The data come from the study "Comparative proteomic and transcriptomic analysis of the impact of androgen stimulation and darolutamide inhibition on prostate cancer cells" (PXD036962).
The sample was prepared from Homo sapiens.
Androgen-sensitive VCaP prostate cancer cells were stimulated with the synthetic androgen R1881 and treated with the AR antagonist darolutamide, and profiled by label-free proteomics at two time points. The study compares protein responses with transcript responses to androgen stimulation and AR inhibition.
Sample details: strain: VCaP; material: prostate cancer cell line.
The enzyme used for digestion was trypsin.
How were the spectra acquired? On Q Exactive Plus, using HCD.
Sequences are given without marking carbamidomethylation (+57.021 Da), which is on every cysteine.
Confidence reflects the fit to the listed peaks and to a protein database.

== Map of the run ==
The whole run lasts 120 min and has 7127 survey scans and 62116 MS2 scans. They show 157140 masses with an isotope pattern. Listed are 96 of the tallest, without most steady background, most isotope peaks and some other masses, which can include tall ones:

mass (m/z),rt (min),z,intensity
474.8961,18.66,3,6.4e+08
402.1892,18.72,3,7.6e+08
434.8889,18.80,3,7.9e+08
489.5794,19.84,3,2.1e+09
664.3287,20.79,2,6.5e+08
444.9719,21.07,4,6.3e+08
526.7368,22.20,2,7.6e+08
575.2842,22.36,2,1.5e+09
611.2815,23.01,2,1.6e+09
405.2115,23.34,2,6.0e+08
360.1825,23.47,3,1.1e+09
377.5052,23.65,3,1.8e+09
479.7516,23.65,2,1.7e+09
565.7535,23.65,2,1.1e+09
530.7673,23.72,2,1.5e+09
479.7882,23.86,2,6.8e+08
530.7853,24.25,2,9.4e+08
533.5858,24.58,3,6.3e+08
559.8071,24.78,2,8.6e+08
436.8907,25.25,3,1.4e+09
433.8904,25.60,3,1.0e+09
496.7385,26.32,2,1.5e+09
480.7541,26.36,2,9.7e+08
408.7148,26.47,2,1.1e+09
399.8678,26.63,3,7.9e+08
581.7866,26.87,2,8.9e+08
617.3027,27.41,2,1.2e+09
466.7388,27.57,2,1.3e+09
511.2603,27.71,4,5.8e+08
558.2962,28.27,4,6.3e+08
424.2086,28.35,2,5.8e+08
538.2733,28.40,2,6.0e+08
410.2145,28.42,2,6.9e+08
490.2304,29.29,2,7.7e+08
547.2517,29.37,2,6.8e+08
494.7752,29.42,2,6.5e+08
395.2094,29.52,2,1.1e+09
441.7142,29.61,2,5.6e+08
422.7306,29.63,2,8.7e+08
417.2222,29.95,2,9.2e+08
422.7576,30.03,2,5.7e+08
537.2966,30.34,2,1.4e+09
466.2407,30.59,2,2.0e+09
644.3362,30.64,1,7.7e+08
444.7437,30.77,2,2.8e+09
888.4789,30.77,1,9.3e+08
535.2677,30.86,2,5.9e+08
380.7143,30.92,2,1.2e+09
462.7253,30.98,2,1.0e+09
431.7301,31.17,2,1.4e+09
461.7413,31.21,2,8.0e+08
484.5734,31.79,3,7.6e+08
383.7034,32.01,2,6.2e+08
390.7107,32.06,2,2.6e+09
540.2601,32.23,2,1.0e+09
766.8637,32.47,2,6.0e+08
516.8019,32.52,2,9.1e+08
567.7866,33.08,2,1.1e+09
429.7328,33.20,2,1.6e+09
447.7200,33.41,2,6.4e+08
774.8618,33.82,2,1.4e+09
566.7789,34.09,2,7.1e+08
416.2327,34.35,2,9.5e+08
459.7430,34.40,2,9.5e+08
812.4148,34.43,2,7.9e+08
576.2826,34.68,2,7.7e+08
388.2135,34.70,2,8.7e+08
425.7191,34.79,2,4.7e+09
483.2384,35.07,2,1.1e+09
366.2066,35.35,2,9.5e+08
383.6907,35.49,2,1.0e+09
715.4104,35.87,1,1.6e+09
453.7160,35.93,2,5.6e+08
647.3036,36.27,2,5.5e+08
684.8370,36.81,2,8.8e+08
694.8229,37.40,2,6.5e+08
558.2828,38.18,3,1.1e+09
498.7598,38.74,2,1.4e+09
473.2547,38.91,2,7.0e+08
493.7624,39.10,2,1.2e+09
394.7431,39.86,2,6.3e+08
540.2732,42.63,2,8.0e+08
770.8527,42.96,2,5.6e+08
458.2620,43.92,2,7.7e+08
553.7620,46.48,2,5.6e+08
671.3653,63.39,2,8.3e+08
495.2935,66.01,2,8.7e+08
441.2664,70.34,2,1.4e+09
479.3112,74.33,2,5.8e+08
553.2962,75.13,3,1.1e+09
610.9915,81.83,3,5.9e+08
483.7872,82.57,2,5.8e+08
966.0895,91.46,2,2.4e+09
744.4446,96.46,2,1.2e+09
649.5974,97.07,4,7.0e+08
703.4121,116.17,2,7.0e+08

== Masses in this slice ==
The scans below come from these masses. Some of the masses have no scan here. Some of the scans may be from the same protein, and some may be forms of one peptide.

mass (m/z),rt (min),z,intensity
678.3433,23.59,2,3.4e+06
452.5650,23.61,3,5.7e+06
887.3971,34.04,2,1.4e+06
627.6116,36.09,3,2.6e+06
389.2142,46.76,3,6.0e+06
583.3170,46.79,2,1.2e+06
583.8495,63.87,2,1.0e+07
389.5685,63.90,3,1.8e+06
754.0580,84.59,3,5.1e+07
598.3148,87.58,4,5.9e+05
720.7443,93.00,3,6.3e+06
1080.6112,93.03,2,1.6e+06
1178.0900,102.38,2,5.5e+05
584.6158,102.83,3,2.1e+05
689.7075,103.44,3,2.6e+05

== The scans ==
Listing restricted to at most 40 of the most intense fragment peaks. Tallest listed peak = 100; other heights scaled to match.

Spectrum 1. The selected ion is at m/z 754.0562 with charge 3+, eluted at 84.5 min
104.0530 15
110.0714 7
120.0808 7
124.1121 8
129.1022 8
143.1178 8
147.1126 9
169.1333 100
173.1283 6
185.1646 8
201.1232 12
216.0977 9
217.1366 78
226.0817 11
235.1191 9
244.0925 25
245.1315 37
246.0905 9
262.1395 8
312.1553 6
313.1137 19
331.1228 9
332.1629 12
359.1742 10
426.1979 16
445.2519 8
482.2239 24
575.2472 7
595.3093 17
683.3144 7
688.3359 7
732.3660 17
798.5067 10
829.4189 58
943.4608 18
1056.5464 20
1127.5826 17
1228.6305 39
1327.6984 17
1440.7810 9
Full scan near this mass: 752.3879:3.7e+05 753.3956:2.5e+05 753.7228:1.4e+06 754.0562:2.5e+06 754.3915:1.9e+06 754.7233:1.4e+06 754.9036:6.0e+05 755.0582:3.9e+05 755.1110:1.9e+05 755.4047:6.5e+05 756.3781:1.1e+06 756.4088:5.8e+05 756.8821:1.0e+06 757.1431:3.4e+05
Potential peptides: unknown

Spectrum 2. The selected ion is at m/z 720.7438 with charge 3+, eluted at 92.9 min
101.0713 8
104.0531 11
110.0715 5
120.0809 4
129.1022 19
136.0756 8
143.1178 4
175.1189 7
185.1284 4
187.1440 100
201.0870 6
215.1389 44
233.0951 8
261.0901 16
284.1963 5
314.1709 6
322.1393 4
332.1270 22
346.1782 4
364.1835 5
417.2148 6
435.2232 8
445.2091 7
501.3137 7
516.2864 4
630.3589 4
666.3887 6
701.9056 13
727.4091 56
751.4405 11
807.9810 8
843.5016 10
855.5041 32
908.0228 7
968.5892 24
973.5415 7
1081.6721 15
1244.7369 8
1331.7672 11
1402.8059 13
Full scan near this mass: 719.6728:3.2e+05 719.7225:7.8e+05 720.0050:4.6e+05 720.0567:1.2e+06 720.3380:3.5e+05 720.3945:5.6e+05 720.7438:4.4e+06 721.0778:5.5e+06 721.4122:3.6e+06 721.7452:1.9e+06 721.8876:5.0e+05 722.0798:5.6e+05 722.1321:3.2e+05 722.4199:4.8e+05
Potential peptides:
- TLMEALVASYLIKPEVQVR	0.99
From: Proteasome adapter and scaffold protein ECM29 (ECPAS, Q5VYK3)
Peak identities: 101.0713 imm(Q); 104.0531 imm(M); 136.0756 imm(Y); 175.1189 y1; 185.1284 internal AL; 187.1440 a2; 201.0870 internal EA; 215.1389 b2; 233.0951 internal ME-CO; 261.0901 internal ME; 284.1963 internal ALV; 314.1709 internal EAL; 322.1393 internal ASY; 332.1270 internal MEA; 346.1782 b3; 364.1835 internal SYL; 435.2232 internal ASYL; 445.2091 internal LMEA; 501.3137 y4; 630.3589 y5; 666.3887 y11^2+; 701.9056 y12^2+; 727.4091 y6; 751.4405 y13^2+; 807.9810 y14^2+; 843.5016 y15^2+; 855.5041 y7; 908.0228 y16^2+; 968.5892 y8; 973.5415 y17^2+; 1081.6721 y9; 1244.7369 y10; 1331.7672 y11; 1402.8059 y12

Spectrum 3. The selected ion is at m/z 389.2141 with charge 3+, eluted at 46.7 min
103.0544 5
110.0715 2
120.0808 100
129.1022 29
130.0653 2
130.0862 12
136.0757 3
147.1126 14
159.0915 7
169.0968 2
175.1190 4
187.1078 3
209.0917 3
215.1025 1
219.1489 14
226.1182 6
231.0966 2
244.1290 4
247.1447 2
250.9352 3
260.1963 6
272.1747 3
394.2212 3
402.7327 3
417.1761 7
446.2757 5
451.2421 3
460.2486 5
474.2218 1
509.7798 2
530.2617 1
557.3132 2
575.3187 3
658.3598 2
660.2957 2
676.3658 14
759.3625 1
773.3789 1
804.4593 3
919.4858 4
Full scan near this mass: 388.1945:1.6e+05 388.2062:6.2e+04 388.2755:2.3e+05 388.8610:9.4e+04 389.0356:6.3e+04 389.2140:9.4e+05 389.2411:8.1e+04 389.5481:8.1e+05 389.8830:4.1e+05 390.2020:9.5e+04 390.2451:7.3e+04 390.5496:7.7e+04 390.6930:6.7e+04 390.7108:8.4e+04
Potential peptides:
- FVDKTEWIK	0.99
From: Proteasome adapter and scaffold protein ECM29 (ECPAS, Q5VYK3)
Peak identities: 120.0808 imm(F); 129.1022 y1-H2O; 130.0862 y1-NH3; 147.1126 y1; 159.0915 imm(W); 187.1078 internal VD-CO; 215.1025 internal VD; 219.1489 a2; 231.0966 internal TE; 244.1290 internal DK; 247.1447 b2; 260.1963 y2; 394.2212 y6-NH3^2+; 402.7327 y6^2+; 417.1761 internal TEW; 446.2757 y3; 451.2421 y7-H2O^2+; 460.2486 y7^2+; 474.2218 internal DKTE; 509.7798 y8^2+; 530.2617 internal TEWI; 557.3132 y4-H2O; 575.3187 y4; 658.3598 y5-H2O; 676.3658 y5; 804.4593 y6; 919.4858 y7

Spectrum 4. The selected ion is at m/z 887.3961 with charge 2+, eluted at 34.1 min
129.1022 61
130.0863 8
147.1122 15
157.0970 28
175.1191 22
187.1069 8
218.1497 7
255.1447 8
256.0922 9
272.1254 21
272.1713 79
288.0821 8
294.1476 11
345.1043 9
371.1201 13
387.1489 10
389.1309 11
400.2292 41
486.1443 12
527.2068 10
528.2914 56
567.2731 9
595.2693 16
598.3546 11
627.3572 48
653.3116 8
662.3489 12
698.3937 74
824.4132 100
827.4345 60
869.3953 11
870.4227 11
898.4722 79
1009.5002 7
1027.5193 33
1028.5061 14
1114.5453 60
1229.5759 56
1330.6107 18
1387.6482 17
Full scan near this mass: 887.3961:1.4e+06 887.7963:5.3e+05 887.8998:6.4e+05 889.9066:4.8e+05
Potential peptides:
- GVDDGTDSEAEAVQQPR	0.99
From: Histone-lysine N-methyltransferase 2B (KMT2B, Q9UMN6)
Peak identities: 129.1022 a2; 157.0970 b2; 175.1191 y1; 255.1447 y2-NH3; 272.1254 b3; 272.1713 y2; 288.0821 internal DDG; 387.1489 b4; 389.1309 internal DDGT; 400.2292 y3; 527.2068 b6-H2O; 528.2914 y4; 627.3572 y5; 698.3937 y6; 827.4345 y7; 898.4722 y8; 1009.5002 y9-H2O; 1027.5193 y9; 1114.5453 y10; 1229.5759 y11; 1330.6107 y12; 1387.6482 y13

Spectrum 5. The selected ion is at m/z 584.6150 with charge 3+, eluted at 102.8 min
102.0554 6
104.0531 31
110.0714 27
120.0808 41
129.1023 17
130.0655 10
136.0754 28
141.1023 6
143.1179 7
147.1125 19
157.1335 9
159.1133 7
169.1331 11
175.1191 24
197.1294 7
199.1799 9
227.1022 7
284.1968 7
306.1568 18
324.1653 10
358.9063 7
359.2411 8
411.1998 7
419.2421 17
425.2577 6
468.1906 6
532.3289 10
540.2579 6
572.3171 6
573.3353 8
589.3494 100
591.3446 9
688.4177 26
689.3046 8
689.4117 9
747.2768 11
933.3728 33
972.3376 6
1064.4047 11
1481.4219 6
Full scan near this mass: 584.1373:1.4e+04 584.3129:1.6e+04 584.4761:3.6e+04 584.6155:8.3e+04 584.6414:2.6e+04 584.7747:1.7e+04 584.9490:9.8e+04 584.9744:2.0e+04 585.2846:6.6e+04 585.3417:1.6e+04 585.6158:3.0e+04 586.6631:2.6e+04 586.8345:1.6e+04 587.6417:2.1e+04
Potential peptides:
- SVHSFMEDMVGILMR	0.99
From: Histone-lysine N-methyltransferase 2B (KMT2B, Q9UMN6)
Peak identities: 102.0554 imm(E); 104.0531 imm(M); 110.0714 imm(H); 120.0808 imm(F); 159.1133 a2; 175.1191 y1; 284.1968 internal GIL; 306.1568 y2; 324.1653 b3; 411.1998 b4; 419.2421 y3; 532.3289 y4; 540.2579 b5-H2O; 572.3171 y5-NH3; 589.3494 y5; 688.4177 y6; 689.3046 b6; 933.3728 b8; 1064.4047 b9

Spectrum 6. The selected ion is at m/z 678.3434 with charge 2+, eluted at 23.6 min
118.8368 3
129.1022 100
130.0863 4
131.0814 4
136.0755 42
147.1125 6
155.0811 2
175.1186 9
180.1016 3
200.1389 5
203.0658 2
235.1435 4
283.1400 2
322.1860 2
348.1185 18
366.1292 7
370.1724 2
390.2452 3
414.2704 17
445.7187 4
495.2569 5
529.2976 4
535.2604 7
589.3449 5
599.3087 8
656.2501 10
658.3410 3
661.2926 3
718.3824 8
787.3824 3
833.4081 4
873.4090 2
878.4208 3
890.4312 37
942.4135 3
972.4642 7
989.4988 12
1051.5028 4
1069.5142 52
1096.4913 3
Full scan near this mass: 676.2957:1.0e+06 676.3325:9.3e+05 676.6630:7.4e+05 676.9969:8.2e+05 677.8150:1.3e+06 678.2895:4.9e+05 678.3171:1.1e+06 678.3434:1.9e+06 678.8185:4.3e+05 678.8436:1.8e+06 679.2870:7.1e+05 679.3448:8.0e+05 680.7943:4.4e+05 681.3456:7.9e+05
Potential peptides:
- SAKPGQEEDGPLK	0.99
From: Transcription initiation factor TFIID subunit 6 (TAF6, P49848)
Peak identities: 129.1022 y1-H2O; 130.0863 y1-NH3; 131.0814 a2; 147.1125 y1; 283.1400 internal PGQ; 414.2704 y4; 529.2976 y5; 535.2604 y10^2+; 599.3087 y11^2+; 656.2501 internal PGQEED; 658.3410 y6; 787.3824 y7; 942.4135 b9; 972.4642 y9; 1051.5028 y10-H2O; 1069.5142 y10; 1096.4913 b11

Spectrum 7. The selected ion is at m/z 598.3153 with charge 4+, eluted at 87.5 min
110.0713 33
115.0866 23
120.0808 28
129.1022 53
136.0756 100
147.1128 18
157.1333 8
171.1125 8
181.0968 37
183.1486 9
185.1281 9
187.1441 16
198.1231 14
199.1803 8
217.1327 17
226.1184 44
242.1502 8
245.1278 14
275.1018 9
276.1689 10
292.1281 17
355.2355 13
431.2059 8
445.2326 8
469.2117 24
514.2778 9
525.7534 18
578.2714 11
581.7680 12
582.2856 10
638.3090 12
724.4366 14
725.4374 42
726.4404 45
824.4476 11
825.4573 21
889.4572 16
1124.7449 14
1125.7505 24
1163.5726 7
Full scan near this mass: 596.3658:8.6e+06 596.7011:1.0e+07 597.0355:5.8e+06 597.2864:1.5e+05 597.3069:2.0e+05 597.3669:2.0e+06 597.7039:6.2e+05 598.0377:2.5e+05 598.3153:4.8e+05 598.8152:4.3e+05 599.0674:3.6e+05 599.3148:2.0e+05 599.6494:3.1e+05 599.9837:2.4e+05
Potential peptides:
- PQPQQDSLMHLLIPTLFHM[+15.9949]K	0.90
From: Proteasome adapter and scaffold protein ECM29 (ECPAS, Q5VYK3)
Peak identities: 110.0713 imm(H); 120.0808 imm(F); 129.1022 y1-H2O; 147.1128 y1; 198.1231 a2; 226.1184 b2; 431.2059 y3; 445.2326 y7^2+; 514.2778 y4-CH4SO; 578.2714 y4; 581.7680 b10^2+; 638.3090 b11^2+; 825.4573 y7-CH4SO; 889.4572 y7

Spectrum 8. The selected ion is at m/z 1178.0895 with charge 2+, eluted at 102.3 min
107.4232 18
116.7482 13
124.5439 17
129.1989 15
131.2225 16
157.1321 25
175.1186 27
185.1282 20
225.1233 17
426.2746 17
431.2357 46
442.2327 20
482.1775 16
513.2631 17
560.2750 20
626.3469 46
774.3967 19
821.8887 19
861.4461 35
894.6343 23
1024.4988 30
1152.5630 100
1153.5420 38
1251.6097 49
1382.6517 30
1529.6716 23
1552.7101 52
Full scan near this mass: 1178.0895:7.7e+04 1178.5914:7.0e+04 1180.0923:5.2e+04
Potential peptides:
- LAIQEALSM[+15.9949]MVGAYSTLEGAQR	0.90
- LAIQEALSMM[+15.9949]VGAYSTLEGAQR	0.05
The fragments leave the site open.
From: Proteasome adapter and scaffold protein ECM29 (ECPAS, Q5VYK3)
Peak identities, assuming the first: 157.1321 a2; 175.1186 y1; 185.1282 b2; 426.2746 b4; 431.2357 y4; 560.2750 y5; 626.3469 b6; 774.3967 y7; 861.4461 y8; 1024.4988 y9; 1152.5630 y11; 1251.6097 y12; 1382.6517 y13

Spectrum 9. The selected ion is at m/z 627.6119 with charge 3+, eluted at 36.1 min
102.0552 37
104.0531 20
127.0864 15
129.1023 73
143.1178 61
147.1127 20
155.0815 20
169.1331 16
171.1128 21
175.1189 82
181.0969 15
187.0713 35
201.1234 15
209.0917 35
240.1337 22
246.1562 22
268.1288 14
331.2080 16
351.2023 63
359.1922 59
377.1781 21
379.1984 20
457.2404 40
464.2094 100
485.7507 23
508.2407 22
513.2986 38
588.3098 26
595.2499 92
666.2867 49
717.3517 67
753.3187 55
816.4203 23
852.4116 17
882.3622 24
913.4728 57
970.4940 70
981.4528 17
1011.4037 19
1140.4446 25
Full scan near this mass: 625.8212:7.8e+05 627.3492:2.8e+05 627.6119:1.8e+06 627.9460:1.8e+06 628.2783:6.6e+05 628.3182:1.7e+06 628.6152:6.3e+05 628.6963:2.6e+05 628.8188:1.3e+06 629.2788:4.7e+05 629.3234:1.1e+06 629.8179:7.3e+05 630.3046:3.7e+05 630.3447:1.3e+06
Potential peptides:
- EPGLESKEEESAMSSDR	0.99
From: Myosin phosphatase Rho-interacting protein (MPRIP, Q6WCQ1)
Peak identities: 102.0552 a1; 104.0531 imm(M); 127.0864 internal PG-CO; 143.1178 internal GL-CO; 155.0815 internal PG; 171.1128 internal GL; 175.1189 y1; 209.0917 b2-H2O; 377.1781 y3; 379.1984 b4-H2O; 464.2094 y4; 508.2407 b5-H2O; 595.2499 y5; 666.2867 y6; 753.3187 y7; 852.4116 b8-H2O; 882.3622 y8; 981.4528 b9-H2O; 1011.4037 y9; 1140.4446 y10

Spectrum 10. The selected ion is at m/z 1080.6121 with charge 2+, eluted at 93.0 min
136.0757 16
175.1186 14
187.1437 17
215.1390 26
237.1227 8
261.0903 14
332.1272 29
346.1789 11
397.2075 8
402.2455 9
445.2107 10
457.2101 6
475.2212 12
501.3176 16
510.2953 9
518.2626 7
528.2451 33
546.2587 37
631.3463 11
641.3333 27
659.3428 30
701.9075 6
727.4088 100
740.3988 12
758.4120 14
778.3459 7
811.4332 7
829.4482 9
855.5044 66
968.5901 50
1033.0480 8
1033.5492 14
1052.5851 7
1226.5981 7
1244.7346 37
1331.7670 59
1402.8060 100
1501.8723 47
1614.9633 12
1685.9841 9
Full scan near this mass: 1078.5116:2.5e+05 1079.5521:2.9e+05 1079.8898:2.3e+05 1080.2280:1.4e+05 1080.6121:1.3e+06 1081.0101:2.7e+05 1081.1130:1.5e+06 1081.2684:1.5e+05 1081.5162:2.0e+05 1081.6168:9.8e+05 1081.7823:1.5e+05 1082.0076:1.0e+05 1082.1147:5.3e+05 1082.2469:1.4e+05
The same neutral mass as scan 2, at another charge and at about the same time. Shared peaks include scan 2's y4, y6, y7, y8, y10, y11, y12 and y12^2+.
Potential peptides:
- TLMEALVASYLIKPEVQVR	0.99
From: Proteasome adapter and scaffold protein ECM29 (ECPAS, Q5VYK3)
Peak identities: 136.0757 imm(Y); 175.1186 y1; 187.1437 a2; 215.1390 b2; 261.0903 internal ME; 332.1272 internal MEA; 346.1789 b3; 402.2455 y3; 445.2107 internal LMEA; 457.2101 b4-H2O; 475.2212 b4; 501.3176 y4; 518.2626 a5; 528.2451 b5-H2O; 546.2587 b5; 631.3463 a6; 641.3333 b6-H2O; 659.3428 b6; 701.9075 y12^2+; 727.4088 y6; 740.3988 b7-H2O; 758.4120 b7; 811.4332 b8-H2O; 829.4482 b8; 855.5044 y7; 968.5901 y8; 1244.7346 y10; 1331.7670 y11; 1402.8060 y12; 1501.8723 y13; 1614.9633 y14; 1685.9841 y15

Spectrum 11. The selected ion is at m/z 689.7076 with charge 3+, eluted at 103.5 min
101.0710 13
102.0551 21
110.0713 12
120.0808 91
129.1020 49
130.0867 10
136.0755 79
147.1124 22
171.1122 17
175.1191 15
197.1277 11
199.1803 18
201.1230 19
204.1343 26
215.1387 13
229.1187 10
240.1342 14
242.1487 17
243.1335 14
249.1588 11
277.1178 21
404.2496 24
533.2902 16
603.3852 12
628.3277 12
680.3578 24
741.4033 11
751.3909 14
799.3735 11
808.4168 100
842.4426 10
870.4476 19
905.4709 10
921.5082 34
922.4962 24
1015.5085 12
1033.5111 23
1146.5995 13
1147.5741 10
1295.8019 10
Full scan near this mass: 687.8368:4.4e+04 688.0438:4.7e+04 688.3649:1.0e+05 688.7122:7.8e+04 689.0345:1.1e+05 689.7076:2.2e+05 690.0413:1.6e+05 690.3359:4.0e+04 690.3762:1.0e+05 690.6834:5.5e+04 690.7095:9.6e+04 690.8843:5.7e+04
Potential peptides:
- EKELQLEYLLGAFESLGK	0.99
From: Proteasome adapter and scaffold protein ECM29 (ECPAS, Q5VYK3)
Peak identities: 101.0710 imm(Q); 102.0551 a1; 120.0808 imm(F); 129.1020 y1-H2O; 130.0867 y1-NH3; 136.0755 imm(Y); 147.1124 y1; 171.1122 internal LG; 201.1230 internal SL; 204.1343 y2; 215.1387 internal EL-CO; 240.1342 b2-H2O; 242.1487 internal LQ; 243.1335 internal EL; 277.1178 internal FE; 404.2496 y4; 533.2902 y5; 628.3277 b5; 680.3578 y6; 741.4033 b6; 751.3909 y7; 808.4168 y8; 870.4476 b7; 905.4709 y16^2+; 921.5082 y9; 1015.5085 b8-H2O; 1033.5111 b8; 1146.5995 b9

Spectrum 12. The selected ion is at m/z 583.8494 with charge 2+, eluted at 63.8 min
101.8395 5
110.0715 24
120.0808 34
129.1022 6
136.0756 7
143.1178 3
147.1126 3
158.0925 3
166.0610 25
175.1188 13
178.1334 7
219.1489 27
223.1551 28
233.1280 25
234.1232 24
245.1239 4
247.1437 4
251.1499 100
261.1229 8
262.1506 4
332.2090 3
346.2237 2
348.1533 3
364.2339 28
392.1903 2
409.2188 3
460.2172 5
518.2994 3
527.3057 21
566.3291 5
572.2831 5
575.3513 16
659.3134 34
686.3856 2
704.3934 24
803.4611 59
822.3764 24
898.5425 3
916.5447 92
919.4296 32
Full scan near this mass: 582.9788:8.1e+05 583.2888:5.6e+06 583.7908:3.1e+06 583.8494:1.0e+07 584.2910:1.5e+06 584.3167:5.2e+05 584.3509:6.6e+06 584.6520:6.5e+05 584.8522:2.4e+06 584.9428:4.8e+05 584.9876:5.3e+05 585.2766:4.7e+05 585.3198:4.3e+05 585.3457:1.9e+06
Potential peptides:
- LHLVESLLSR	0.99
From: Proteasome adapter and scaffold protein ECM29 (ECPAS, Q5VYK3)
Peak identities: 110.0715 imm(H); 158.0925 y1-NH3; 175.1188 y1; 223.1551 a2; 245.1239 y2-NH3; 251.1499 b2; 262.1506 y2; 346.2237 b3-H2O; 364.2339 b3; 518.2994 y9-H2O^2+; 527.3057 y9^2+; 575.3513 y5; 686.3856 y6-H2O; 704.3934 y6; 803.4611 y7; 898.5425 y8-H2O; 916.5447 y8
Likely also present: FVPYSYFSR, 2+, precursor 583.29. Ions: 247.1437 b2; 409.2188 y3; 572.2831 y4; 659.3134 y5; 822.3764 y6; 919.4296 y7

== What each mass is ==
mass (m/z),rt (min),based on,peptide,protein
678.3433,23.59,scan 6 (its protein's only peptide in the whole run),SAKPGQEEDGPLK,TAF6 (rests on one peptide)
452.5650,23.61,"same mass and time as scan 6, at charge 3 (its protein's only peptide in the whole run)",SAKPGQEEDGPLK,TAF6 (rests on one peptide)
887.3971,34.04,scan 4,GVDDGTDSEAEAVQQPR,KMT2B
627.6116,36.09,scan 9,EPGLESKEEESAMSSDR,MPRIP
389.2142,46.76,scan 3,FVDKTEWIK,ECPAS
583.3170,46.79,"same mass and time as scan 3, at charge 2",FVDKTEWIK,ECPAS
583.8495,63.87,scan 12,LHLVESLLSR,ECPAS
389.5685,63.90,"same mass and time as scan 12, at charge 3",LHLVESLLSR,ECPAS
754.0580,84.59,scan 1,unknown,-
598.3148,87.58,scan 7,PQPQQDSLMHLLIPTLFHM[+15.9949]K,ECPAS
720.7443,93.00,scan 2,TLMEALVASYLIKPEVQVR,ECPAS
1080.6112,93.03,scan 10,TLMEALVASYLIKPEVQVR,ECPAS
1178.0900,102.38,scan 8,LAIQEALSM[+15.9949]MVGAYSTLEGAQR (site uncertain),ECPAS
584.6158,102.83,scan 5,SVHSFMEDMVGILMR,KMT2B
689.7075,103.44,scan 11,EKELQLEYLLGAFESLGK,ECPAS

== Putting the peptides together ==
- Scans 2, 3, 7, 8, 10, 11 and 12: 6 peptides of Proteasome adapter and scaffold protein ECM29 (ECPAS, Q5VYK3). These scans cover residues 130-149, 457-497, 691-699, 838-847 and 1684-1701 of its 1845 residues.
- Scans 4 and 5: 2 peptides of Histone-lysine N-methyltransferase 2B (KMT2B, Q9UMN6). These scans cover residues 1463-1477 and 2063-2079 of its 2715 residues.